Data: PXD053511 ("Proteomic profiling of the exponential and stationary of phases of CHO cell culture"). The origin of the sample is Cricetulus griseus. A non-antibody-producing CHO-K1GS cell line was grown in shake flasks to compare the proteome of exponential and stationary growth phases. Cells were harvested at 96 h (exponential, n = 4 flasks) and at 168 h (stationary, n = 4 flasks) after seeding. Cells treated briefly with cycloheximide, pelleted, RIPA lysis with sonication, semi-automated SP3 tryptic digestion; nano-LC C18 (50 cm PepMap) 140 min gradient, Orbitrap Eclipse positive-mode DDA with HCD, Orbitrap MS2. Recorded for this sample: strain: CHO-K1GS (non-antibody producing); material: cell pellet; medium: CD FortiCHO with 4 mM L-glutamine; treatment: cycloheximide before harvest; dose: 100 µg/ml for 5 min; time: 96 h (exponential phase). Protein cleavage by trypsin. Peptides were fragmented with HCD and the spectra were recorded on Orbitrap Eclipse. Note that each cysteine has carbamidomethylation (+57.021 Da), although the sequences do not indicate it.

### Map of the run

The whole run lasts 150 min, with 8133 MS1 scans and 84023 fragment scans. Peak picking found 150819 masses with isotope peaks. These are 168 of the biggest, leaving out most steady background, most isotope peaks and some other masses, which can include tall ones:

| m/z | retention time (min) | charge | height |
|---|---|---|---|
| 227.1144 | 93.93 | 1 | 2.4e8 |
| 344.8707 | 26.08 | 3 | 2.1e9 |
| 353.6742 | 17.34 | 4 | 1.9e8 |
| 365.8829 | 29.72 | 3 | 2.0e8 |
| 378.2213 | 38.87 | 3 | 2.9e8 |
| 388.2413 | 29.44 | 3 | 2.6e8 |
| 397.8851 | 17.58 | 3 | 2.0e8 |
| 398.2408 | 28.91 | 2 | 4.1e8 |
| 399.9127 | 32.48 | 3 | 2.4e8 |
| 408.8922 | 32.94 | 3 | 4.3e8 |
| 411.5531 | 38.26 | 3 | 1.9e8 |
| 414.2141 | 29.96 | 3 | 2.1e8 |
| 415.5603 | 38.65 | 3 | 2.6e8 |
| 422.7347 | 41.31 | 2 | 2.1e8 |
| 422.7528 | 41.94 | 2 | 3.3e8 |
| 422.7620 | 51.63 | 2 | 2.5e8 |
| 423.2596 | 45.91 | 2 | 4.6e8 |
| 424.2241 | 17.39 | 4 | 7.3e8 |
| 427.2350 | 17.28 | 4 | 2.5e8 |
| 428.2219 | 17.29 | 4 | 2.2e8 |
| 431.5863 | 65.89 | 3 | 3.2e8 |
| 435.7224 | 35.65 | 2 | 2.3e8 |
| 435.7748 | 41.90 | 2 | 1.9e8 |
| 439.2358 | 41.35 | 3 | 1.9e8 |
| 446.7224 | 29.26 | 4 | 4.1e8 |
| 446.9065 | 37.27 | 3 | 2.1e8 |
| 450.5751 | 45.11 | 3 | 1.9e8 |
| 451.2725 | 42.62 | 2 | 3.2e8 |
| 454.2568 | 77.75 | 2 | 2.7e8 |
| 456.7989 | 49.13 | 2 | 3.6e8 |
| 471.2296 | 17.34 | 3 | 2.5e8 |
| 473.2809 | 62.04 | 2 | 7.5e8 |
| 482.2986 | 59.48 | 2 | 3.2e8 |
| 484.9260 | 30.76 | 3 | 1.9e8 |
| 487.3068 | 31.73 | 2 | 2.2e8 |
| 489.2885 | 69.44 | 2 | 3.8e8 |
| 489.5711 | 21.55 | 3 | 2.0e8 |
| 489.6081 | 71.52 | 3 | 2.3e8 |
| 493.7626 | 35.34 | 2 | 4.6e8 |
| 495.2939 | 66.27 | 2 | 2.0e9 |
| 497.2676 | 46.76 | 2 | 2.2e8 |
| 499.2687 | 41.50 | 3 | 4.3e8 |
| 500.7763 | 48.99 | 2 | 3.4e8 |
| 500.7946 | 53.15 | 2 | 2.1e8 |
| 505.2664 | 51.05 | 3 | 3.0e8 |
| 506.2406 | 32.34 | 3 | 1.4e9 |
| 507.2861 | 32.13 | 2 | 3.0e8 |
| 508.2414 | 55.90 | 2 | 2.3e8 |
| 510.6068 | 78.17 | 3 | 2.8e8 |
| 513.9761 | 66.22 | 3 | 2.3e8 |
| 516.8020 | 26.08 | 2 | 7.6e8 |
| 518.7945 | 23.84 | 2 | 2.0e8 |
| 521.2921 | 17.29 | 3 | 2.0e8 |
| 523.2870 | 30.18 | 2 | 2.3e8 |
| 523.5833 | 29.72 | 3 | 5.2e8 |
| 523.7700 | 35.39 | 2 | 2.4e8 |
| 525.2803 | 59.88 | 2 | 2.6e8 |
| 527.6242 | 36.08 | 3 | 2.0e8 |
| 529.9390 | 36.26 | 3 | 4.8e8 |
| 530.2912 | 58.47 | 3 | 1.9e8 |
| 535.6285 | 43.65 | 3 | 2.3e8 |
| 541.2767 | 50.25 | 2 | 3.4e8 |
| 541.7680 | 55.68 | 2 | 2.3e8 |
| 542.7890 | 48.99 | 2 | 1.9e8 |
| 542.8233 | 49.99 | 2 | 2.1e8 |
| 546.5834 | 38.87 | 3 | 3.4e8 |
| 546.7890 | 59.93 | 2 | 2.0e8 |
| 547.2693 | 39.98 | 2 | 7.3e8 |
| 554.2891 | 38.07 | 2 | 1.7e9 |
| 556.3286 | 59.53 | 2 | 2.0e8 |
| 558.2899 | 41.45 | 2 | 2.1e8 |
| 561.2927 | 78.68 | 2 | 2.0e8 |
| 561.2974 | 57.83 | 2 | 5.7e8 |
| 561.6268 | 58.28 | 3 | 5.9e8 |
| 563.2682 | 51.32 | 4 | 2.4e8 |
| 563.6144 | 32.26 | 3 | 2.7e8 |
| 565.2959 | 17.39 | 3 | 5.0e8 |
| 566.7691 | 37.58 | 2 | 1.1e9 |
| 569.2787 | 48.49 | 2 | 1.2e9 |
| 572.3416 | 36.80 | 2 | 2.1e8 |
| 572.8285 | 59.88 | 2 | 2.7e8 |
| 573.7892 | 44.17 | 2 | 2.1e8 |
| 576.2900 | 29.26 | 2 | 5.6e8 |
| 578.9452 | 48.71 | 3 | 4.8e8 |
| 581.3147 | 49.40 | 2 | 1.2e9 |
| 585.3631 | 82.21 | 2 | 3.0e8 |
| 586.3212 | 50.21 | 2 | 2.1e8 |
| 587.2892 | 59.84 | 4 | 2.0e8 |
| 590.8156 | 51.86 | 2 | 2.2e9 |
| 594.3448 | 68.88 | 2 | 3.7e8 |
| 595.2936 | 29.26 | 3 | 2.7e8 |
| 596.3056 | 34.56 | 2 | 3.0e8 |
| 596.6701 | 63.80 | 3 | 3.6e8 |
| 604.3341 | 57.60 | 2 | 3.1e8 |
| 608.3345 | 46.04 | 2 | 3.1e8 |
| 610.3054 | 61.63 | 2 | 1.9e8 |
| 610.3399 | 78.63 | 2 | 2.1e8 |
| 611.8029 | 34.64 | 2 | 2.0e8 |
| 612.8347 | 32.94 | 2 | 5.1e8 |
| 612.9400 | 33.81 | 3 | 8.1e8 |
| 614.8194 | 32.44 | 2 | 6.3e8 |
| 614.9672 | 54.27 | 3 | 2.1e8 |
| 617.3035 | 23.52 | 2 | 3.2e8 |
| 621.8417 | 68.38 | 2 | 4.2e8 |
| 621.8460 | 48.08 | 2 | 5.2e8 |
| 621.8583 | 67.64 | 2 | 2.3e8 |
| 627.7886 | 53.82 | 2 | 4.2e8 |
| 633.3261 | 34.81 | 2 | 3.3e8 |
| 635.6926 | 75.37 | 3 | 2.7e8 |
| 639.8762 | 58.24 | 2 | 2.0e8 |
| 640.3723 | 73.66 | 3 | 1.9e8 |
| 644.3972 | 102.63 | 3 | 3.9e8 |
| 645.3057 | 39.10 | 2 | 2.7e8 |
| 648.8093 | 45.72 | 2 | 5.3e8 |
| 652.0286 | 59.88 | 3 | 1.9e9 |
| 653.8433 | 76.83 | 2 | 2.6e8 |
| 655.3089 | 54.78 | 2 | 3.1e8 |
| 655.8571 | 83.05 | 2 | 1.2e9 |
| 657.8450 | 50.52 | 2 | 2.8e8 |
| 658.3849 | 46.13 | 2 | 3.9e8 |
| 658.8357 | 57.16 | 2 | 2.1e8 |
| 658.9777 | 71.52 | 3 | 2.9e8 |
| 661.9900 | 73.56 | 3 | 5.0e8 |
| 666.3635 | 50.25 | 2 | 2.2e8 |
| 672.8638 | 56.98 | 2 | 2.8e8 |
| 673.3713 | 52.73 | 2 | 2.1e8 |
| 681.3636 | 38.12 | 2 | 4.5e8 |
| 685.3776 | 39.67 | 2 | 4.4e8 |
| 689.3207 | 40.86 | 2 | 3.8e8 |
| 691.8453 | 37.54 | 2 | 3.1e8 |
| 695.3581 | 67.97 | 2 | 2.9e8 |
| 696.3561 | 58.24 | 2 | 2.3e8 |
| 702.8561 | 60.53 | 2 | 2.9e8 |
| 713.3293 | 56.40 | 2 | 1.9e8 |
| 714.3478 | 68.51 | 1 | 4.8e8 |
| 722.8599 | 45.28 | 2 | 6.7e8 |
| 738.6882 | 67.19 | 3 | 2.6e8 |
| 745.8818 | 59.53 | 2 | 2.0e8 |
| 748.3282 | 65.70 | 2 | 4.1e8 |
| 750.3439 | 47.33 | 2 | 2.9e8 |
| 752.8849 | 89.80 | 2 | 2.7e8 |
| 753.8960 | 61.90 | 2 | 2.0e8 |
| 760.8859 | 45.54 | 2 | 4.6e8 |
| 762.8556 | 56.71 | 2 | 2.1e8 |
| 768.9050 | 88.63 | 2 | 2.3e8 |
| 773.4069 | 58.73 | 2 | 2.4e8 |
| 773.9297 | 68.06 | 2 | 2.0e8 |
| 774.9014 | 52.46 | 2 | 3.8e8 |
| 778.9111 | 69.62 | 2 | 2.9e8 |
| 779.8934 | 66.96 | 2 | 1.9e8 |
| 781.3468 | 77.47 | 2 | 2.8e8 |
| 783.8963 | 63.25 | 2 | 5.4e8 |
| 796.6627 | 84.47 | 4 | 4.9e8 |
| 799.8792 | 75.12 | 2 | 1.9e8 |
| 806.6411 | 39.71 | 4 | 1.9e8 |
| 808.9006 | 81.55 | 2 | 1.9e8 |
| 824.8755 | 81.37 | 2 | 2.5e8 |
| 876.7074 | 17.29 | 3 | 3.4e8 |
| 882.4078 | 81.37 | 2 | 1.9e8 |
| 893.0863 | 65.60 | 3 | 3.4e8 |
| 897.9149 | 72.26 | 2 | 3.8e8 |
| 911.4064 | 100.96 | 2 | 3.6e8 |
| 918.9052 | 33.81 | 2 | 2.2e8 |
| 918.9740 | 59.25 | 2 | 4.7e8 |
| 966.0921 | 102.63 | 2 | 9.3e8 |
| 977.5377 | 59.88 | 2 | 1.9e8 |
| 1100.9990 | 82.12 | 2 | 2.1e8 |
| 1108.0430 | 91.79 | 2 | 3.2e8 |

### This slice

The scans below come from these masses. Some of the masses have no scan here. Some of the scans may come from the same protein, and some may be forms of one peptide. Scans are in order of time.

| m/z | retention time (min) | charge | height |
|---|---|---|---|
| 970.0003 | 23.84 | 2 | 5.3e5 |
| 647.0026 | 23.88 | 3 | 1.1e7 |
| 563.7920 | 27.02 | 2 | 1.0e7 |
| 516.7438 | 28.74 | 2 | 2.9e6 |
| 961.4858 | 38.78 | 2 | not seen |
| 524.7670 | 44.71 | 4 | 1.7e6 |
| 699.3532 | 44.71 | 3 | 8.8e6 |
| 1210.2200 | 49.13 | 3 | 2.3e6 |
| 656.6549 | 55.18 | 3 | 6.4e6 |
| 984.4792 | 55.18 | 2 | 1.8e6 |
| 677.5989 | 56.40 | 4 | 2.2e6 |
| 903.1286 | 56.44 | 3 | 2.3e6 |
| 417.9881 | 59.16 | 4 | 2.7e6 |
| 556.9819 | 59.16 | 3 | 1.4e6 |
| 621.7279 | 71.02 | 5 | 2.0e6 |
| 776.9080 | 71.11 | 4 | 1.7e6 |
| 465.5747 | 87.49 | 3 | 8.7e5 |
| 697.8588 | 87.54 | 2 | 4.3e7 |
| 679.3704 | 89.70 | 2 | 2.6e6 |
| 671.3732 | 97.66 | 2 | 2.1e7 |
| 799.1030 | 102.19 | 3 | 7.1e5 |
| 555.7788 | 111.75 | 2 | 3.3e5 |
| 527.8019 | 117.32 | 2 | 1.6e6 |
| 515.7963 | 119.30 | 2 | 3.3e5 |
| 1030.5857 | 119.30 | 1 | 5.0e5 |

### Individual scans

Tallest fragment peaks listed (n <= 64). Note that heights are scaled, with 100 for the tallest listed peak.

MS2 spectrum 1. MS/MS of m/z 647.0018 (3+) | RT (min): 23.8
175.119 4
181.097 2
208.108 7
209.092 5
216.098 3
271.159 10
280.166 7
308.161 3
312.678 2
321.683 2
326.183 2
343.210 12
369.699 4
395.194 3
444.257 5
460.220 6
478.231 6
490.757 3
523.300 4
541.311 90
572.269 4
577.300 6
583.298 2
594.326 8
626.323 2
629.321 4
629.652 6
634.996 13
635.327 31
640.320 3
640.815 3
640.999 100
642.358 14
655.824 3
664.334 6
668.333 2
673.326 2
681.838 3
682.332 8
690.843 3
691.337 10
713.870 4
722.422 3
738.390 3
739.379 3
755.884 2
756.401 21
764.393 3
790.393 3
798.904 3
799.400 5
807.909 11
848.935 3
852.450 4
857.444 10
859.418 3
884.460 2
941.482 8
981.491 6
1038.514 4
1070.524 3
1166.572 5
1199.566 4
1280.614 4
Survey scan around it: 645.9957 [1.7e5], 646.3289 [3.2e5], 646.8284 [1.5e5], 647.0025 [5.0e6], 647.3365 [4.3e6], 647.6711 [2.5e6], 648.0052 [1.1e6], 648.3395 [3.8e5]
Fragment annotation:
175.119: y1
343.210: y3
444.257: y4
541.311: y5
271.159: y5++
642.358: y6
321.683: y6++
756.401: y7
884.460: y8
941.482: y9
1070.524: y10
1199.566: y11
664.334: y12++
713.870: y13++
764.393: y14++
807.909: y15++
857.444: y16++
798.904: b15++
326.183: y3-NH3
523.300: y5-H2O
312.678: y6-H2O++
738.390: y7-H2O
739.379: y7-NH3
369.699: y7-H2O++
655.824: y12-NH3++
755.884: y14-NH3++
799.400: y15-NH3++
848.935: y16-NH3++
208.108: b2-H2O
209.092: b2-NH3
308.161: b3-NH3
395.194: b4-NH3
594.326: b6-H2O
722.422: b7-H2O
852.450: b8-NH3
981.491: b9-NH3
490.757: b9-H2O++
1038.514: b10-NH3
1166.572: b11-NH3
583.298: b11-H2O++
1280.614: b12-NH3
640.320: b12-H2O++
640.815: b12-NH3++
690.843: b13-H2O++
691.337: b13-NH3++
790.393: b15-NH3++
640.999: precursor-H2O+++
216.098: internal NT
ID: QPVSTVKEEGQNTPTPAR
Assignment confidence: very high
Source protein: MKI67 FHA domain-interacting nucleolar phosphoprotein (Nifk, G3H134)

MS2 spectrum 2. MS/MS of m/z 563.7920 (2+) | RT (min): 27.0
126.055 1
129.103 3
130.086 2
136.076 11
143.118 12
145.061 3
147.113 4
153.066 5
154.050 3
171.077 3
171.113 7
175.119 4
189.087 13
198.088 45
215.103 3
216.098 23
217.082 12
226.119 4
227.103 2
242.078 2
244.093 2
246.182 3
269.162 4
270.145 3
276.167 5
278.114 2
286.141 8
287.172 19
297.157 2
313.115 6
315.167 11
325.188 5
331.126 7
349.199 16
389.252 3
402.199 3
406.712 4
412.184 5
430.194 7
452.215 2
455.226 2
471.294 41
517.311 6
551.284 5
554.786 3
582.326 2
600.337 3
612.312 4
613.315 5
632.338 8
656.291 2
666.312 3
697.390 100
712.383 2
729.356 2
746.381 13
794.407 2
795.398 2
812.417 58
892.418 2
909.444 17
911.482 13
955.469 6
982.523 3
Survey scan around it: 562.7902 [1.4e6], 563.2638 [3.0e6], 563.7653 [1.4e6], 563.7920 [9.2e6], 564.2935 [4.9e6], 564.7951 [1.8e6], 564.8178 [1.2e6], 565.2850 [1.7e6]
Fragment annotation:
147.113: y1
246.182: y2
471.294: y4
600.337: y5
697.390: y6
349.199: y6++
812.417: y7
406.712: y7++
911.482: y8
982.523: y9
145.061: b2
216.098: b3
315.167: b4
430.194: b5
656.291: b7
129.103: y1-H2O
130.086: y1-NH3
582.326: y5-H2O
794.407: y7-H2O
795.398: y7-NH3
198.088: b3-H2O
297.157: b4-H2O
412.184: b5-H2O
287.172: a4
402.199: a5
554.786: precursor-H2O++
143.118: internal AV-CO
171.113: internal AV
215.103: internal VD
226.119: internal PQ
227.103: internal PE
286.141: internal AVD
325.188: internal PQV
452.215: internal PEPQ
551.284: internal PEPQV
ID: GSAVDPEPQVK
Assignment confidence: very high
Source protein: Heterochromatin protein 1-binding protein 3 (Hp1bp3, G3I486)
Probably mixed in: SEYNDQLTR/2 at m/z 563.26, with y1 175.119, b2 217.082, y2 276.167, y3 389.252, y4 517.311, y5 632.338, y6 746.381, y7 909.444

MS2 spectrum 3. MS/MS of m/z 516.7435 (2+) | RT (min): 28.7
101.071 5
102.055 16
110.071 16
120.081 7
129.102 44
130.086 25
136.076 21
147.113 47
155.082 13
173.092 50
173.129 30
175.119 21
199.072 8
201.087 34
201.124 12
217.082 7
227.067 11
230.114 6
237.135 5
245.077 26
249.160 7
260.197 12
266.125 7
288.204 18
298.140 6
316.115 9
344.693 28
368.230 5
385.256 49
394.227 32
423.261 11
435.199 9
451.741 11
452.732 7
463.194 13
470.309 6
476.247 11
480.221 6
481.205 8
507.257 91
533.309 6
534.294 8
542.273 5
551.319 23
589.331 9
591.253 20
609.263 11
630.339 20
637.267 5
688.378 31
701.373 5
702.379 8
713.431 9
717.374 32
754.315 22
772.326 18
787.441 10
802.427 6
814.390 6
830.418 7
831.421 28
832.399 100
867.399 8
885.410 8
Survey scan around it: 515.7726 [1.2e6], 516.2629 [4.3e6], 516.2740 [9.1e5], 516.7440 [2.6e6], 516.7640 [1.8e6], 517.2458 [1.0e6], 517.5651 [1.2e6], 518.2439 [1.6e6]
Fragment annotation:
175.119: y1
288.204: y2
385.256: y3
630.339: y5
717.374: y6
832.399: y7
201.087: b2
316.115: b3
368.230: y3-NH3
814.390: y7-H2O
173.092: a2
102.055: E immonium
ID: AEDSNMPIR
Assignment confidence: very high
Source protein: Heterochromatin protein 1-binding protein 3 (Hp1bp3, G3I486)
Probably mixed in: EDVHQYLK/2 at m/z 516.26, with y1 147.113, b2 245.077, y2 260.197, y3 423.261, b4 481.205, y4 551.319, b5 609.263, y5 688.378, b6 772.326, b7 885.410

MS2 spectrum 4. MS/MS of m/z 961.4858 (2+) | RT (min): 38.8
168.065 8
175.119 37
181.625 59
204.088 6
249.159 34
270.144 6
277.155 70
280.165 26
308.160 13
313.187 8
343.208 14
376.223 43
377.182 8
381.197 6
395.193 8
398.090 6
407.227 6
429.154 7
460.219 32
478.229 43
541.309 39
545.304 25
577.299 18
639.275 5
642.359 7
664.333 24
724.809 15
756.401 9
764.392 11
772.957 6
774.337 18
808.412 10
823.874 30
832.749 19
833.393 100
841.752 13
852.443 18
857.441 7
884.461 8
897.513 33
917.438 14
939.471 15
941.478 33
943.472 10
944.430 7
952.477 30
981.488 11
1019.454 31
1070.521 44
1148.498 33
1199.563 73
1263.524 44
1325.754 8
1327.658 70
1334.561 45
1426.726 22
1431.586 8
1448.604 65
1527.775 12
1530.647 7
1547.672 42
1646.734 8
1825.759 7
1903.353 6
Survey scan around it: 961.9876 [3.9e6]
Compared with scan 1, this peptide measures about 17.03 Da lighter. Shared peaks include scan 1's y7, y8, y9, y10, y11, y12++, y14++ and y16++.
Fragment annotation:
175.119: y1
343.208: y3
541.309: y5
642.359: y6
756.401: y7
884.461: y8
941.478: y9
1070.521: y10
1199.563: y11
1327.658: y12
664.333: y12++
1426.726: y13
1527.775: y14
764.392: y14++
857.441: y16++
308.160: b3
395.193: b4
852.443: b8
981.488: b9
377.182: b4-H2O
478.229: b5-H2O
577.299: b6-H2O
280.165: a3
952.477: precursor-H2O++
270.144: internal TPA
ID: [Gln->pyro-Glu]-QPVSTVKEEGQNTPTPAR
Assignment confidence: very high
Source protein: MKI67 FHA domain-interacting nucleolar phosphoprotein (Nifk, G3H134)

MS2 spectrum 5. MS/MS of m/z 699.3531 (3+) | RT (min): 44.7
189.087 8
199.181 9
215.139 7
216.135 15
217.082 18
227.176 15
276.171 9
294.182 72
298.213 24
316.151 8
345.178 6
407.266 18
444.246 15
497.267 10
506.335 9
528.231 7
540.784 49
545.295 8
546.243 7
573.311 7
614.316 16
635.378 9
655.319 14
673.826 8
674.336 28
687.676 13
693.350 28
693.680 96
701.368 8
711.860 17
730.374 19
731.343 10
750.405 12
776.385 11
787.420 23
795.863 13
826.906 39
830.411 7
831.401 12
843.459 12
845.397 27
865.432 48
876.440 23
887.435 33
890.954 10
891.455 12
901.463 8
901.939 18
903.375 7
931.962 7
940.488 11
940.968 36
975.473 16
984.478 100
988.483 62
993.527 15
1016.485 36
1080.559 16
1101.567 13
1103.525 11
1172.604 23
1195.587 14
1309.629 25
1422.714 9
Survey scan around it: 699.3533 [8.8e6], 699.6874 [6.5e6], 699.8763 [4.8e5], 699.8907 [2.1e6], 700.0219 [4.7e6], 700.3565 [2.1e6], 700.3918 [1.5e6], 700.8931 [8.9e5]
Fragment annotation:
294.182: y2
407.266: y3
506.335: y4
635.378: y5
750.405: y6
865.432: y7
993.527: y8
497.267: y8++
1080.559: y9
540.784: y9++
1195.587: y10
1309.629: y11
655.319: y11++
1422.714: y12
711.860: y12++
776.385: y13++
826.906: y14++
876.440: y15++
940.968: y16++
984.478: y17++
216.135: b2
345.178: b3
444.246: b4
545.295: b5
674.336: b6
787.420: b7
901.463: b8
1016.485: b9
1103.525: b10
673.826: b12++
731.343: b13++
795.863: b14++
845.397: b15++
901.939: b16++
975.473: b17++
276.171: y2-H2O
931.962: y16-H2O++
693.350: precursor-H2O+++
693.680: precursor-NH3+++
189.087: internal SE-CO
217.082: internal SE
316.151: internal SEV
ID: KSEVTEINDSKDDEVIFK
Assignment confidence: very high
Source protein: MKI67 FHA domain-interacting nucleolar phosphoprotein (Nifk, G3H134)
Probably mixed in: LLAITGEQAQQAR/2 at m/z 699.89, with b2 227.176, b3 298.213, y5 573.311, y6 701.368, y7 830.411, y8 887.435, y9 988.483, y10 1101.567, y11 1172.604

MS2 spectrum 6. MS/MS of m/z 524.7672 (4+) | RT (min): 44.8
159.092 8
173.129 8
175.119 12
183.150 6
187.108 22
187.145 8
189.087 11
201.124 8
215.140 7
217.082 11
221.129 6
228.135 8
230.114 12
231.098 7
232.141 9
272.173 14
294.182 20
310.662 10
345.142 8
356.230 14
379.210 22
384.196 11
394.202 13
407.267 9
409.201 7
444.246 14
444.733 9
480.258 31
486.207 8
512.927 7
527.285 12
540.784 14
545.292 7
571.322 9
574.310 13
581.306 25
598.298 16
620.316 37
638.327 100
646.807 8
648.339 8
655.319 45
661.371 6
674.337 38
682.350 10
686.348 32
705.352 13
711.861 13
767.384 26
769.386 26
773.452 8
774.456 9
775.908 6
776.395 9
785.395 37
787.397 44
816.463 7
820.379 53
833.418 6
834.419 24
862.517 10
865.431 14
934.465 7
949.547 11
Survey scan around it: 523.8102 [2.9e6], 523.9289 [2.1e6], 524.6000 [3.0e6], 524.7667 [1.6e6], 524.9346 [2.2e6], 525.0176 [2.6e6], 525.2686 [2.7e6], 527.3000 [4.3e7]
The same neutral mass as scan 5, in a different charge state and at about the same time. Shared peaks include that scan's b5, b6, y2, y3, y7, y9++, y11++ and y12++.
Fragment annotation:
294.182: y2
407.267: y3
865.431: y7
540.784: y9++
598.298: y10++
655.319: y11++
711.861: y12++
444.246: b4
545.292: b5
674.337: b6
646.807: y11-NH3++
767.384: y13-H2O++
527.285: b5-H2O
ID: KSEVTEINDSKDDEVIFK
Assignment confidence: very high
Source protein: MKI67 FHA domain-interacting nucleolar phosphoprotein (Nifk, G3H134)

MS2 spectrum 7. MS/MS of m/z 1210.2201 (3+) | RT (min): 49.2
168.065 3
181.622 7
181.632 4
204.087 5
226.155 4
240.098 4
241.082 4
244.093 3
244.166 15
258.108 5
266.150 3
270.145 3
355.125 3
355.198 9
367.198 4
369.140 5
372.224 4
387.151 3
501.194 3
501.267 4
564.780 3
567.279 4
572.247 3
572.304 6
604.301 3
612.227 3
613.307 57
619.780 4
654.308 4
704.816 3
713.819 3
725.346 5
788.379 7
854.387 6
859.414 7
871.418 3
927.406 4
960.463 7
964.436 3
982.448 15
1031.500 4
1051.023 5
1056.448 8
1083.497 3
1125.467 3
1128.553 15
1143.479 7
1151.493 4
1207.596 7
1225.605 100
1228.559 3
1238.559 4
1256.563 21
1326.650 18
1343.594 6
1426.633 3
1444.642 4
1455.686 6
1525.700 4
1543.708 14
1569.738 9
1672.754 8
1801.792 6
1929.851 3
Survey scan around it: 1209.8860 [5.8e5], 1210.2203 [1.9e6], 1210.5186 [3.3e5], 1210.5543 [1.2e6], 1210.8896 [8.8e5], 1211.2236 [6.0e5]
Fragment annotation:
244.166: y2
372.224: y3
501.267: y4
572.304: y5
788.379: y7
859.414: y8
960.463: y9
1031.500: y10
1128.553: y11
564.780: y11++
1225.605: y12
613.307: y12++
1326.650: y13
1455.686: y14
1569.738: y15
226.155: b2
355.198: b3
567.279: b5
927.406: b9
1056.448: b10
1143.479: b11
572.247: b11++
1256.563: b12
1343.594: b13
1444.642: b14
1543.708: b15
1672.754: b16
1801.792: b17
1929.851: b18
1151.493: b21++
1207.596: y12-H2O
604.301: y12-H2O++
1083.497: y20-H2O++
1125.467: b11-H2O
1238.559: b12-H2O
619.780: b12-H2O++
1426.633: b14-H2O
713.819: b14-H2O++
1525.700: b15-H2O
240.098: internal EQ-H2O
244.093: internal EN
258.108: internal EQ
266.150: internal PPA
270.145: internal PAT
367.198: internal TPPA
369.140: internal EEQ-H2O
387.151: internal EEQ
501.194: internal EQEN
ID: KPEPDGSSEESISTVEEQENETPPATASEAEQPK via the M+1 peak
Assignment confidence: very high
Source protein: Heterochromatin protein 1-binding protein 3 (Hp1bp3, G3I486)

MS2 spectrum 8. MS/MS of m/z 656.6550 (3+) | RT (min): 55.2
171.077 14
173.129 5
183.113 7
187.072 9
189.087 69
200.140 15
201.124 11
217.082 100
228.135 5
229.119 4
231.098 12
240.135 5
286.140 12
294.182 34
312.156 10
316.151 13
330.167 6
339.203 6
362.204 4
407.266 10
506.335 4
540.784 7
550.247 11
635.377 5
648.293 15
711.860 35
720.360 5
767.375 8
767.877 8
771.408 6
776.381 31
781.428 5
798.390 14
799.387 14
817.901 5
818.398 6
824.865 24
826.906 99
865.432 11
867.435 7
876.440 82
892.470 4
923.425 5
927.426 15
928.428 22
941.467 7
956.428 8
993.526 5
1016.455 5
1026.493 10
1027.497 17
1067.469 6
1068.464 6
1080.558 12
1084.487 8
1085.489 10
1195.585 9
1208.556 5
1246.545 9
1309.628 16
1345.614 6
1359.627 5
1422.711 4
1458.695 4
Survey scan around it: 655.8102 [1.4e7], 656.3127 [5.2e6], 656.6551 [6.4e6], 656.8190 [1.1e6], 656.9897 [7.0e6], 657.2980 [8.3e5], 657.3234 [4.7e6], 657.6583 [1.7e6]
Against scan 5, the neutral mass is about 128.09 Da lighter. Recurring here: scan 5's y9++, y10, y11, y12, y12++, y13++, y14++ and y15++. Moved by the same mass: scan 5's b3 to 217.082 (b2 here), b4 to 316.151 (b3 here).
Fragment annotation:
294.182: y2
407.266: y3
506.335: y4
635.377: y5
865.432: y7
993.526: y8
1080.558: y9
540.784: y9++
1195.585: y10
1309.628: y11
1422.711: y12
711.860: y12++
776.381: y13++
826.906: y14++
876.440: y15++
217.082: b2
316.151: b3
767.375: y13-H2O++
817.901: y14-H2O++
818.398: y14-NH3++
867.435: y15-H2O++
189.087: a2
173.129: internal VT-CO
183.113: internal VT-H2O
200.140: internal IN-CO
201.124: internal VT
228.135: internal IN
229.119: internal EV
231.098: internal TE
312.156: internal EVT-H2O
330.167: internal EVT
767.877: y13-H2O++ isotope
ID: SEVTEINDSKDDEVIFK
Assignment confidence: very high
Source protein: MKI67 FHA domain-interacting nucleolar phosphoprotein (Nifk, G3H134)

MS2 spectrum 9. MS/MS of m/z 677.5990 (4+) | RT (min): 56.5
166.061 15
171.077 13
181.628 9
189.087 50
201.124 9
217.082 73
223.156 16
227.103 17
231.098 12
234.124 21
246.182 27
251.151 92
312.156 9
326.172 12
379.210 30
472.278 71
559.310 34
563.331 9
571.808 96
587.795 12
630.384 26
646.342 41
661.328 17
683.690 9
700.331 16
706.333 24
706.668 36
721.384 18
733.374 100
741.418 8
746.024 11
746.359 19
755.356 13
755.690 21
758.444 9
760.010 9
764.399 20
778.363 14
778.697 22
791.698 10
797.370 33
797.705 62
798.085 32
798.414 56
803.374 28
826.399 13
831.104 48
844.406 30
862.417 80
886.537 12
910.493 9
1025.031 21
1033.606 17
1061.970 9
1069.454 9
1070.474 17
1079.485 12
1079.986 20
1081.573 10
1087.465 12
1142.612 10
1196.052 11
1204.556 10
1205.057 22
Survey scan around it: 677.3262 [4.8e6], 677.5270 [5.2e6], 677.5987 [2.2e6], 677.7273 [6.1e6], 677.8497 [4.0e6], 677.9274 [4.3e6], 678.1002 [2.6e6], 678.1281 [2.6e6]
Relative to scan 8, the neutral mass is about 739.42 Da heavier. Recurring here: scan 8's b2. Shifted by that mass, divided by the ion's charge: that scan's y2 to 1033.606 (y9 here), y9++ to 910.493 (y16++ here), y12++ to 1081.573 (y19++ here).
Fragment annotation:
246.182: y2
630.384: y6
758.444: y7
886.537: y8
1033.606: y9
910.493: y16++
1025.031: y18++
683.690: y18+++
1081.573: y19++
721.384: y19+++
764.399: y20+++
798.085: y21+++
831.104: y22+++
217.082: b2
741.418: y7-NH3
755.356: b7-H2O
189.087: a2
798.414: y21+++ isotope
ID: SEVTEINDSKDDEVIFKQPVSTVK
Assignment confidence: high
Source protein: MKI67 FHA domain-interacting nucleolar phosphoprotein (Nifk, G3H134)

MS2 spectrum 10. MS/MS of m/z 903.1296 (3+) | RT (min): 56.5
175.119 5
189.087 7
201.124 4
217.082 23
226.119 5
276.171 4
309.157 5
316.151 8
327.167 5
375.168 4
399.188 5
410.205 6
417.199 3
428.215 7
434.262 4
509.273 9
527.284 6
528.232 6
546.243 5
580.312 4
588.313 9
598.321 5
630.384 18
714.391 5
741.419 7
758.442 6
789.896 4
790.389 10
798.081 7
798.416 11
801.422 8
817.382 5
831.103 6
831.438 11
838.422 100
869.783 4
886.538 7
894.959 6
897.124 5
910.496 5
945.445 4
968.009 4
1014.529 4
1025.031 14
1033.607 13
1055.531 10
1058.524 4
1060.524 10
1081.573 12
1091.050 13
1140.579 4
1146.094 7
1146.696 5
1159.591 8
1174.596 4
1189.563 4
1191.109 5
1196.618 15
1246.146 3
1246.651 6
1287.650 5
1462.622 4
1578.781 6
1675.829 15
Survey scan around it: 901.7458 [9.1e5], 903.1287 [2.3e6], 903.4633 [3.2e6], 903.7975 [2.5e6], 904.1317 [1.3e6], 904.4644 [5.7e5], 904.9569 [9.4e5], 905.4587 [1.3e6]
Same neutral mass as scan 9, at another charge and at about the same time. Recurring here: that scan's y7, y8, y9, y16++, y18++, y19++, y21+++ and y22+++.
Fragment annotation:
434.262: y4
630.384: y6
758.442: y7
886.538: y8
1033.607: y9
1146.696: y10
910.496: y16++
968.009: y17++
1025.031: y18++
1081.573: y19++
1146.094: y20++
1196.618: y21++
798.081: y21+++
1246.146: y22++
831.103: y22+++
217.082: b2
316.151: b3
417.199: b4
546.243: b5
1462.622: b13
741.419: y7-NH3
399.188: b4-H2O
528.232: b5-H2O
189.087: a2
897.124: precursor-H2O+++
798.416: y21+++ isotope
831.438: y22+++ isotope
1246.651: y22++ isotope
ID: SEVTEINDSKDDEVIFKQPVSTVK
Assignment confidence: very high
Source protein: MKI67 FHA domain-interacting nucleolar phosphoprotein (Nifk, G3H134)
Probably mixed in: TPQTVAGYTIPPGHQVCVSPTVNQR/3 at m/z 903.13, with y1 175.119, b3 327.167, b4 428.215, b5 527.284, b6 598.321, y6 714.391, y7 801.422, y9 1060.524, y10 1159.591, y11 1287.650, y14 1578.781, y15 1675.829

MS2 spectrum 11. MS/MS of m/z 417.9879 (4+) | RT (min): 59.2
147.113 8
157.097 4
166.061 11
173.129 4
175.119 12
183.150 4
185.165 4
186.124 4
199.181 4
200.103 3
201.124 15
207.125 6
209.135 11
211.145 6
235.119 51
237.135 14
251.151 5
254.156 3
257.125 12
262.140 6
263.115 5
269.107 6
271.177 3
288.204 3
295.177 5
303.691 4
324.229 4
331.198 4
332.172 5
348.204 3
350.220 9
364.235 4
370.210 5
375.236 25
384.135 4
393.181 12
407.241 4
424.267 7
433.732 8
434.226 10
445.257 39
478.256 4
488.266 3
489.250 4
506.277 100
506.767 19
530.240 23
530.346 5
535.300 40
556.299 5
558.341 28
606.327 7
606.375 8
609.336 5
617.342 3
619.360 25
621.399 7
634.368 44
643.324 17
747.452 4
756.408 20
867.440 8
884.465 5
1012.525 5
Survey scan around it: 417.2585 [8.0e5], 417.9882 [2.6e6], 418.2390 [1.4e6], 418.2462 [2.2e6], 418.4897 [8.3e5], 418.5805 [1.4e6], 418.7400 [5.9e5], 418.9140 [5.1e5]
Fragment annotation:
147.113: y1
262.140: y2
393.181: y3
530.240: y4
643.324: y5
756.408: y6
884.465: y7
478.256: y8++
1012.525: y9
506.767: y9++
556.299: y10++
235.119: b2
332.172: b3
445.257: b4
558.341: b5
867.440: y7-NH3
433.732: y7-H2O++
434.226: y7-NH3++
207.125: a2
530.346: a5
257.125: internal GAQ
324.229: internal PLI
348.204: internal HPL
364.235: internal LIH
370.210: internal GAQL
384.135: internal HMD
ID: PHPLIVGAQLIHMDK
Assignment confidence: very high
Source protein: Heterochromatin protein 1-binding protein 3 (Hp1bp3, G3I486)

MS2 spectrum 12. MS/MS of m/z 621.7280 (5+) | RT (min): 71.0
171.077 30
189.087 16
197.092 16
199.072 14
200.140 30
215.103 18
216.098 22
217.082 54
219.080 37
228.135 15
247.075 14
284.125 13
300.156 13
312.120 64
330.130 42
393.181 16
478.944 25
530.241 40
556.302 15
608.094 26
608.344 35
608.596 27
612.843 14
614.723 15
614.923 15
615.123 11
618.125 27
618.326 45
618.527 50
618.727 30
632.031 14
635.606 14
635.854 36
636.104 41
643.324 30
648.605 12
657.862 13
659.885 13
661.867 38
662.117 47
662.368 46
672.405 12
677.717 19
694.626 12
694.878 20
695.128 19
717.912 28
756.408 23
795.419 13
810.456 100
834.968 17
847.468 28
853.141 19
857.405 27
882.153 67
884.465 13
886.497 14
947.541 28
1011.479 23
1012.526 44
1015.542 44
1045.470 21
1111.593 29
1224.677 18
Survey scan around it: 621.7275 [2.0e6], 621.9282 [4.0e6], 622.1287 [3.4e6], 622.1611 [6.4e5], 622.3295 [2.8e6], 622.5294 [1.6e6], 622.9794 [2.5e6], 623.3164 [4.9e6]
Relative to scan 11, this peptide measures about 1435.68 Da heavier. Recurring here: that scan's y3, y4, y5, y6, y7, y9 and y10++.
Fragment annotation:
393.181: y3
197.092: y3++
530.241: y4
643.324: y5
756.408: y6
884.465: y7
1012.526: y9
1111.593: y10
556.302: y10++
1224.677: y11
612.843: y11++
717.912: y13++
478.944: y13+++
834.968: y15++
947.541: y17++
632.031: y17+++
677.717: y18+++
810.456: y22+++
853.141: y23+++
882.153: y24+++
215.103: b2
330.130: b3
312.120: b3-H2O
618.125: precursor-H2O^5
618.326: precursor-NH3^5
189.087: internal TD-CO
199.072: internal TD-H2O
216.098: internal SQ
217.082: internal TD
219.080: internal MS
228.135: internal VGA
247.075: internal DM
300.156: internal GEL
618.527: precursor-NH3^5 isotope
618.727: precursor-NH3^5 2nd isotope
ID: [Acetyl]-ATDMSQGELVHPKPHPLIVGAQLIHMDK
Assignment confidence: very high
Source protein: Heterochromatin protein 1-binding protein 3 (Hp1bp3, G3I486)

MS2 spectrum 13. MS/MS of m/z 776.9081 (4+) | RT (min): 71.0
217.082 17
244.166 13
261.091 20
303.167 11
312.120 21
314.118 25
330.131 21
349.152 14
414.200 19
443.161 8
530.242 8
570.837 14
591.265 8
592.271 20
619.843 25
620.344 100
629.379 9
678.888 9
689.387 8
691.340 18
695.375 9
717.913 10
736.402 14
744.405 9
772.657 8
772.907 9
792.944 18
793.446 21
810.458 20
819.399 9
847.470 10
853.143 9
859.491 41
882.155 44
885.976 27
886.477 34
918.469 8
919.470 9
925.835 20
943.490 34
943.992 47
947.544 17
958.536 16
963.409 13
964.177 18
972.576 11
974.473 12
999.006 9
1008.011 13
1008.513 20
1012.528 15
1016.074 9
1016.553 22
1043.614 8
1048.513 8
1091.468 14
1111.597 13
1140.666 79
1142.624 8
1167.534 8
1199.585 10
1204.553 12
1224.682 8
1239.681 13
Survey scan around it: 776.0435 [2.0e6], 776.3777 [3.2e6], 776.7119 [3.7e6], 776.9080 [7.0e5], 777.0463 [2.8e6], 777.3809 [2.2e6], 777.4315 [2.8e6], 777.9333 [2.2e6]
The same neutral mass as scan 12, in a different charge state and at about the same time. The peaks in common include scan 12's y9, y10, y11, y13++, y17++, y22+++, y23+++ and y24+++.
Fragment annotation:
530.242: y4
1012.528: y9
1111.597: y10
1224.682: y11
717.913: y13++
947.544: y17++
1016.074: y18++
810.458: y22+++
853.143: y23+++
882.155: y24+++
925.835: y25+++
964.177: y26+++
330.131: b3
312.120: b3-H2O
443.161: b4-H2O
772.657: precursor-NH3++++
772.907: precursor-NH3++++ isotope
ID: [Acetyl]-ATDMSQGELVHPKPHPLIVGAQLIHMDK
Assignment confidence: high
Source protein: Heterochromatin protein 1-binding protein 3 (Hp1bp3, G3I486)
Probably mixed in: LGDQPAIGLAQTLEK/2 at m/z 777.43, with b4 414.200, y6 689.387, b7 695.375, y8 859.491, y9 972.576, y10 1043.614, y11 1140.666

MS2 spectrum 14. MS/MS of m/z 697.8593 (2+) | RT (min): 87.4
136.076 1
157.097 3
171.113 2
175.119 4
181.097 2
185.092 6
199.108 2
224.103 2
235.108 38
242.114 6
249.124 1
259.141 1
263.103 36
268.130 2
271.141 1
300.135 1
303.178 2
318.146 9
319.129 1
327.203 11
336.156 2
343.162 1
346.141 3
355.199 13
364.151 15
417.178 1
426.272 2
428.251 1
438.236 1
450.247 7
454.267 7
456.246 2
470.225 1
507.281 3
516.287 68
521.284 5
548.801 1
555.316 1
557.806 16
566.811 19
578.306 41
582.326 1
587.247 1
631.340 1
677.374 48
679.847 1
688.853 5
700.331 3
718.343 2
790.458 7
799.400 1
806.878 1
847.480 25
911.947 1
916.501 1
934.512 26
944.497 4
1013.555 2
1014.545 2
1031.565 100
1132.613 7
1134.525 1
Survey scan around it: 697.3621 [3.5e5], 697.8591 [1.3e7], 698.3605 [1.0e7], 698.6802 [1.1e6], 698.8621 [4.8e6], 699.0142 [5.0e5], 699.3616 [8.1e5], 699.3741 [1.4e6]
Fragment annotation:
175.119: y1
303.178: y2
450.247: y3
521.284: y4
578.306: y5
677.374: y6
790.458: y7
847.480: y8
934.512: y9
1031.565: y10
516.287: y10++
1132.613: y11
566.811: y11++
263.103: b2
364.151: b3
718.343: b7
916.501: y9-H2O
1013.555: y10-H2O
1014.545: y10-NH3
507.281: y10-H2O++
557.806: y11-H2O++
631.340: y12-H2O++
346.141: b3-H2O
587.247: b6-H2O
700.331: b7-H2O
799.400: b8-H2O
235.108: a2
336.156: a3
688.853: precursor-H2O++
157.097: internal VG
171.113: internal GI
181.097: internal TP-H2O
185.092: internal PS
199.108: internal TP
224.103: internal PSG-H2O
242.114: internal PSG
249.124: internal FT
327.203: internal GIVG
343.162: internal TPSG
355.199: internal PSGI
454.267: internal PSGIV
ID: DFTPSGIVGAFQR
Assignment confidence: very high
Source protein: ATP synthase F(0) complex subunit f, mitochondrial (Atp5mf, A0A8C2MD74)

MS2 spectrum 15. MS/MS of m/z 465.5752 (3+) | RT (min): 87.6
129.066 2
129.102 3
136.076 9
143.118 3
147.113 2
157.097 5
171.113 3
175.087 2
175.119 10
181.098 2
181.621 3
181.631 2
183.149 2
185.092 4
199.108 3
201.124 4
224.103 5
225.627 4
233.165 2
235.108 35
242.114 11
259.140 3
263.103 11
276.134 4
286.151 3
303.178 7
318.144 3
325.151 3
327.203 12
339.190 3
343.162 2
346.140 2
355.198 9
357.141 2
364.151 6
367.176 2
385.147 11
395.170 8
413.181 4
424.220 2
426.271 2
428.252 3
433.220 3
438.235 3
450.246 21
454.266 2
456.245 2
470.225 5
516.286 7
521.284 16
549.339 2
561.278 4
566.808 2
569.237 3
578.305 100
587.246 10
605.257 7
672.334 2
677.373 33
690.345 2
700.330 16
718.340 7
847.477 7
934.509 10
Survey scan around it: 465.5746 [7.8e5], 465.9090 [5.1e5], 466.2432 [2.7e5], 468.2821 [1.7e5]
The same neutral mass as scan 14, at another charge and at about the same time. Shared peaks include scan 14's y3, y4, y5, y6, y8, y9, y10++ and y11++.
Fragment annotation:
175.119: y1
303.178: y2
450.246: y3
225.627: y3++
521.284: y4
578.305: y5
677.373: y6
339.190: y6++
847.477: y8
934.509: y9
516.286: y10++
566.808: y11++
263.103: b2
364.151: b3
605.257: b6
718.340: b7
286.151: y2-NH3
433.220: y3-NH3
561.278: y5-NH3
346.140: b3-H2O
587.246: b6-H2O
700.330: b7-H2O
235.108: a2
690.345: a7
129.066: internal GA
129.102: internal VG-CO
143.118: internal GI-CO
157.097: internal VG
171.113: internal GI
181.098: internal TP-H2O
185.092: internal PS
199.108: internal TP
224.103: internal PSG-H2O
242.114: internal PSG
276.134: internal FQ
327.203: internal GIVG
343.162: internal TPSG
355.198: internal PSGI
454.266: internal PSGIV
ID: DFTPSGIVGAFQR
Assignment confidence: very high
Source protein: ATP synthase F(0) complex subunit f, mitochondrial (Atp5mf, A0A8C2MD74)

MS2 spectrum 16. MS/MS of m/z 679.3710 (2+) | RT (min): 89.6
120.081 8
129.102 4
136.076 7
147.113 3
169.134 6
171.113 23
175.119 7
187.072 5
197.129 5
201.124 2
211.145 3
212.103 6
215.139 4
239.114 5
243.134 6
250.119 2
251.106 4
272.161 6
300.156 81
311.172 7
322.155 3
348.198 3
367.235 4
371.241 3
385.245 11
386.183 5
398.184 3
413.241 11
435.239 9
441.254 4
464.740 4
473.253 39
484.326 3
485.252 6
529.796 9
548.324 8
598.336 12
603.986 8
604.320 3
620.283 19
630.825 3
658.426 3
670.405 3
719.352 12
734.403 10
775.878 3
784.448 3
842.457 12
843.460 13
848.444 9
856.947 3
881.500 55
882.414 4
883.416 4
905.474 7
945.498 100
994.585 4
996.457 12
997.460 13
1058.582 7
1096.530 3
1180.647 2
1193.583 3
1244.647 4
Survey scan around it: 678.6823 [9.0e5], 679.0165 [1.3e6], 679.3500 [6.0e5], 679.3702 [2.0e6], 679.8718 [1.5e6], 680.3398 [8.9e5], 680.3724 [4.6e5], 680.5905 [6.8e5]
Fragment annotation:
175.119: y1
322.155: y2
435.239: y3
548.324: y4
734.403: y5
848.444: y6
945.498: y7
473.253: y7++
1058.582: y8
529.796: y8++
1244.647: y10
171.113: b2
300.156: b3
413.241: b4
371.241: y3-CH4SO
484.326: y4-CH4SO
670.405: y5-CH4SO
784.448: y6-CH4SO
881.500: y7-CH4SO
441.254: y7-CH4SO++
464.740: y7-NH3++
994.585: y8-CH4SO
1180.647: y10-CH4SO
272.161: a3
385.245: a4
187.072: internal GE
211.145: internal LP
212.103: internal PN
215.139: internal EL-CO
243.134: internal EL
398.184: internal PNW
ID: LGELPNWILM[Oxidation]R
Assignment confidence: very high
Source protein: ATP synthase F(0) complex subunit f, mitochondrial (Atp5mf, A0A8C2MD74)
Probably mixed in: THFVLPFPVNYVGECVR/3 at m/z 678.68, with b2 239.114, b3 386.183, b4 485.252, b5 598.336, y5 620.283, y6 719.352, b7 842.457, y7 882.414, y8 996.457

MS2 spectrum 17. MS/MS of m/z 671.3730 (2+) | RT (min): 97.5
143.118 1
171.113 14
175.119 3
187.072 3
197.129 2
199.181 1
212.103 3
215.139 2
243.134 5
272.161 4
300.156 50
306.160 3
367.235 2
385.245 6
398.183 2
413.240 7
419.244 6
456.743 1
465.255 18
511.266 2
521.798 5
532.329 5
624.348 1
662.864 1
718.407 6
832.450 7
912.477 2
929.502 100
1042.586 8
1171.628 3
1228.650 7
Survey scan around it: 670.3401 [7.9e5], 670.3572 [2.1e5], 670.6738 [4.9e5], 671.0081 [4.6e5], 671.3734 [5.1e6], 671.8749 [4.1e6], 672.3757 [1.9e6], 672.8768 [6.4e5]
Relative to scan 16, this peptide measures about 16.00 Da lighter. Shared peaks include scan 16's b2, b3, b4 and y1. Shifted by that mass: that scan's y2 to 306.160, y3 to 419.244, y4 to 532.329, y5 to 718.407, y6 to 832.450.
Fragment annotation:
175.119: y1
306.160: y2
419.244: y3
532.329: y4
718.407: y5
832.450: y6
929.502: y7
465.255: y7++
1042.586: y8
521.798: y8++
1171.628: y9
1228.650: y10
171.113: b2
300.156: b3
413.240: b4
912.477: y7-NH3
456.743: y7-NH3++
143.118: a2
272.161: a3
385.245: a4
662.864: precursor-NH3++
187.072: internal GE
212.103: internal PN
215.139: internal EL-CO
243.134: internal EL
398.183: internal PNW
511.266: internal LPNW
624.348: internal PNWIL
ID: LGELPNWILMR
Assignment confidence: very high
Source protein: ATP synthase F(0) complex subunit f, mitochondrial (Atp5mf, A0A8C2MD74)

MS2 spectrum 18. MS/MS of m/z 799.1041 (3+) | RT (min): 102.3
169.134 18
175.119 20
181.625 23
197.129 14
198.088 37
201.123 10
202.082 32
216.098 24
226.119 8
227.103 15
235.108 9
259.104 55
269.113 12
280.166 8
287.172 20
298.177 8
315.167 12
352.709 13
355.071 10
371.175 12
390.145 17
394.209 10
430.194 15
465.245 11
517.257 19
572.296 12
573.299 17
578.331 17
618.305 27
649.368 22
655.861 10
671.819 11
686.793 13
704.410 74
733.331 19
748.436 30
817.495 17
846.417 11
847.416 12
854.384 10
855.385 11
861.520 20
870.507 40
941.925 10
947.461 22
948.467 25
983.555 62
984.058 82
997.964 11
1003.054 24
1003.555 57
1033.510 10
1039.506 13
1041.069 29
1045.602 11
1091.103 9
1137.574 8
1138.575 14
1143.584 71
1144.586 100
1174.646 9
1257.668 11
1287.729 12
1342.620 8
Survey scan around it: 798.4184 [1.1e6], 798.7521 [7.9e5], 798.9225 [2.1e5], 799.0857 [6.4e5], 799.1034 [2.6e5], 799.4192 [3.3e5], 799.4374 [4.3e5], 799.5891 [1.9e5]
Compared with scan 2, this peptide measures about 1268.72 Da heavier. The peaks in common include scan 2's b3, b4 and b5. Moved by the same mass, divided by the ion's charge: that scan's y6++ to 983.555 (y17++ here), y7++ to 1041.069 (y18++ here).
Fragment annotation:
175.119: y1
704.410: y6
352.709: y6++
817.495: y7
1045.602: y9
1174.646: y10
1287.729: y11
870.507: y15++
983.555: y17++
1041.069: y18++
216.098: b3
315.167: b4
430.194: b5
198.088: b3-H2O
287.172: a4
984.058: y17++ isotope
ID: GSAVDPEPQVKLEDILPLAFTR
Assignment confidence: high
Source protein: Heterochromatin protein 1-binding protein 3 (Hp1bp3, G3I486)
Probably mixed in: NSGMPPGAAAIAVLPVTLDTPMNR/3 at m/z 798.42, with b2 202.082, b3 259.104, b4 390.145, y4 517.257, y5 618.305, y6 733.331, y7 846.417, b10 854.384, y8 947.461, b13 1137.574, y10 1143.584

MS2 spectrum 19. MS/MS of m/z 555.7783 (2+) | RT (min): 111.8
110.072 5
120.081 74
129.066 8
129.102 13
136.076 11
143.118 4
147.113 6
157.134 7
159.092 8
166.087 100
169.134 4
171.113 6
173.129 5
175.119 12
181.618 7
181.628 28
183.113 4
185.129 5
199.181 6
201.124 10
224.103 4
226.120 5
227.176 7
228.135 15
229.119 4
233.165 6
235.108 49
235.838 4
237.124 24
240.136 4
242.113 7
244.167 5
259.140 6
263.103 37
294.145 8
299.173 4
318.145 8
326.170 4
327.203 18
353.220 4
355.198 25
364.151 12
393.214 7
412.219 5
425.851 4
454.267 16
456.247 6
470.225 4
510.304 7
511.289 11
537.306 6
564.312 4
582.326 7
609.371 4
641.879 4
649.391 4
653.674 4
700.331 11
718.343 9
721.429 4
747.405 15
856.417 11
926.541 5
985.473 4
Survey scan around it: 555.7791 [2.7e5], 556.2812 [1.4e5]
Against scan 15, the neutral mass is about 284.16 Da lighter. Shared peaks include that scan's b2, b3 and b7. Shifted by that mass: scan 15's y3 to 166.087 (y1 here), y4 to 237.124 (y2 here), y5 to 294.145 (y3 here), y6 to 393.214 (y4 here).
Fragment annotation:
166.087: y1
237.124: y2
294.145: y3
393.214: y4
747.405: y8
263.103: b2
364.151: b3
718.343: b7
700.331: b7-H2O
856.417: b9-H2O
235.108: a2
129.066: internal GA
143.118: internal GI-CO
171.113: internal GI
224.103: internal PSG-H2O
228.135: internal VGA
242.113: internal PSG
327.203: internal GIVG
355.198: internal PSGI
454.267: internal PSGIV
511.289: internal PSGIVG
120.081: F immonium
ID: DFTPSGIVGAF
Assignment confidence: very high
Source protein: ATP synthase F(0) complex subunit f, mitochondrial (Atp5mf, A0A8C2MD74)

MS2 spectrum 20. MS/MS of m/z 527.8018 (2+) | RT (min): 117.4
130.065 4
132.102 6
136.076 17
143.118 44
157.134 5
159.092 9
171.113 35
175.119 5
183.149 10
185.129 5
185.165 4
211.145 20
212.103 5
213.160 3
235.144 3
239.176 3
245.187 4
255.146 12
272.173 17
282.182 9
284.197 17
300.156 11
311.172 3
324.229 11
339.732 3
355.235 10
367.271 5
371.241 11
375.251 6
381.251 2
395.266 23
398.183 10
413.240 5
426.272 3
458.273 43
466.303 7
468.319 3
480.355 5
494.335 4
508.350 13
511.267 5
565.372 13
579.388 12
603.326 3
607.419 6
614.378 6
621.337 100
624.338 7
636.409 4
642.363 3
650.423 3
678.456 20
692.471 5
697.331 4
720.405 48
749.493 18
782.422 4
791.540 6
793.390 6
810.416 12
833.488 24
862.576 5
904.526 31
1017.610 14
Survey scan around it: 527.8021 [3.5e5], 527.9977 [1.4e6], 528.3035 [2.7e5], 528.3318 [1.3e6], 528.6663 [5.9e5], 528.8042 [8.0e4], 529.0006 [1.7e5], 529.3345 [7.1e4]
Compared with scan 17, the neutral mass is about 287.14 Da lighter. Shared peaks include that scan's b2, b3 and b4. Moved by the same mass: scan 17's y3 to 132.102 (y1 here), y4 to 245.187 (y2 here), y7 to 642.363 (y5 here).
Fragment annotation:
132.102: y1
245.187: y2
642.363: y5
171.113: b2
300.156: b3
413.240: b4
624.338: b6
810.416: b7
793.390: b7-NH3
143.118: a2
782.422: a7
159.092: W immonium
ID: LGELPNWIL
Assignment confidence: moderate
Source protein: ATP synthase F(0) complex subunit f, mitochondrial (Atp5mf, A0A8C2MD74), if the peptide is right

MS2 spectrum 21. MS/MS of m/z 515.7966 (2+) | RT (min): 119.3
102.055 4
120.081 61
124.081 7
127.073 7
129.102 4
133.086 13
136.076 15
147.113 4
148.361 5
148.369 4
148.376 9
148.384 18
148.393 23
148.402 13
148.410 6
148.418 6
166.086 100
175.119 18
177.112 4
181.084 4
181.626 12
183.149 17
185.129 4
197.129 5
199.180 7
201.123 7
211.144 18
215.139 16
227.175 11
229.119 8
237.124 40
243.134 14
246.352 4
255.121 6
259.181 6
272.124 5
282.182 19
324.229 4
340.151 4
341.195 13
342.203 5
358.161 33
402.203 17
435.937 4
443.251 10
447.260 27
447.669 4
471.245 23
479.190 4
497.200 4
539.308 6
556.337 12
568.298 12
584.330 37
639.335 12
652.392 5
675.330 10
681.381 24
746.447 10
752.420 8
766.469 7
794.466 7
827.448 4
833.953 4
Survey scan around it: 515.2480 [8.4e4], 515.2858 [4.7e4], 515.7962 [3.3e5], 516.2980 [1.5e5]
Fragment annotation:
166.086: y1
237.124: y2
447.260: y4
243.134: b2
358.161: b3
471.245: b4
584.330: b5
681.381: b6
794.466: b7
340.151: b3-H2O
215.139: a2
443.251: a4
556.337: a5
766.469: a7
183.149: internal LP-CO
185.129: internal LA
199.180: internal IL-CO
201.123: internal DI-CO
211.144: internal LP
227.175: internal IL
229.119: internal DI
282.182: internal PLA
324.229: internal ILP
342.203: internal DIL
102.055: E immonium
120.081: F immonium
ID: LEDILPLAF
Assignment confidence: very high
Source protein: Heterochromatin protein 1-binding protein 3 (Hp1bp3, G3I486)

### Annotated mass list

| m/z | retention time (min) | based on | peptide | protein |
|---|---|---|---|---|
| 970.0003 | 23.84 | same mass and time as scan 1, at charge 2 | QPVSTVKEEGQNTPTPAR | Nifk |
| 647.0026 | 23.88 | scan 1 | QPVSTVKEEGQNTPTPAR | Nifk |
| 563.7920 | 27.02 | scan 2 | GSAVDPEPQVK | Hp1bp3 |
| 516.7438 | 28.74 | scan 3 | AEDSNMPIR | Hp1bp3 |
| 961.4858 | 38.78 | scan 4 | [Gln->pyro-Glu]-QPVSTVKEEGQNTPTPAR | Nifk |
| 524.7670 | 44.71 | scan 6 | KSEVTEINDSKDDEVIFK | Nifk |
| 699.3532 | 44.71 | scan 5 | KSEVTEINDSKDDEVIFK | Nifk |
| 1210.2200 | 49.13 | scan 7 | KPEPDGSSEESISTVEEQENETPPATASEAEQPK via the M+1 peak | Hp1bp3 |
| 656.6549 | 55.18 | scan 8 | SEVTEINDSKDDEVIFK | Nifk |
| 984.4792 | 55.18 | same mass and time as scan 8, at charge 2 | SEVTEINDSKDDEVIFK | Nifk |
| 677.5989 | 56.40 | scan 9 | SEVTEINDSKDDEVIFKQPVSTVK | Nifk |
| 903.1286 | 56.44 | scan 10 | SEVTEINDSKDDEVIFKQPVSTVK | Nifk |
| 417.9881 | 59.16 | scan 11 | PHPLIVGAQLIHMDK | Hp1bp3 |
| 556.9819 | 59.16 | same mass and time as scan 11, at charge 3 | PHPLIVGAQLIHMDK | Hp1bp3 |
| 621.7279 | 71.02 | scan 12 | [Acetyl]-ATDMSQGELVHPKPHPLIVGAQLIHMDK | Hp1bp3 |
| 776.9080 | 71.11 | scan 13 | [Acetyl]-ATDMSQGELVHPKPHPLIVGAQLIHMDK | Hp1bp3 |
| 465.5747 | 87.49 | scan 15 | DFTPSGIVGAFQR | Atp5mf |
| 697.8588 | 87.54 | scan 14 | DFTPSGIVGAFQR | Atp5mf |
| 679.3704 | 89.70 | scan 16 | LGELPNWILM[Oxidation]R | Atp5mf |
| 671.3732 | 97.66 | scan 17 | LGELPNWILMR | Atp5mf |
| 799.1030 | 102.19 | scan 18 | GSAVDPEPQVKLEDILPLAFTR | Hp1bp3 |
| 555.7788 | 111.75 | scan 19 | DFTPSGIVGAF | Atp5mf |
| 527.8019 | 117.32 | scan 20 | LGELPNWIL (uncertain) | Atp5mf, if the peptide is right |
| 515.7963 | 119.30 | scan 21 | LEDILPLAF | Hp1bp3 |
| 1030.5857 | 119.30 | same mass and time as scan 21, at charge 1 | LEDILPLAF | Hp1bp3 |

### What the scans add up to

- Scans 1, 4, 5, 6, 8, 9 and 10: 4 peptides of MKI67 FHA domain-interacting nucleolar phosphoprotein (Nifk, G3H134). These scans cover residues 273-308 of its 321 residues.
- Scans 2, 3, 7, 11, 12, 13, 18 and 21: 7 peptides of Heterochromatin protein 1-binding protein 3 (Hp1bp3, G3I486). These scans cover residues 2-29, 34-42, 64-97 and 247-268 of its 561 residues.
- Scans 14, 15, 16, 17 and 19: 3 peptides of ATP synthase F(0) complex subunit f, mitochondrial (Atp5mf, A0A8C2MD74). These scans cover residues 17-40 of its 88 residues. Scan 20 may belong here too.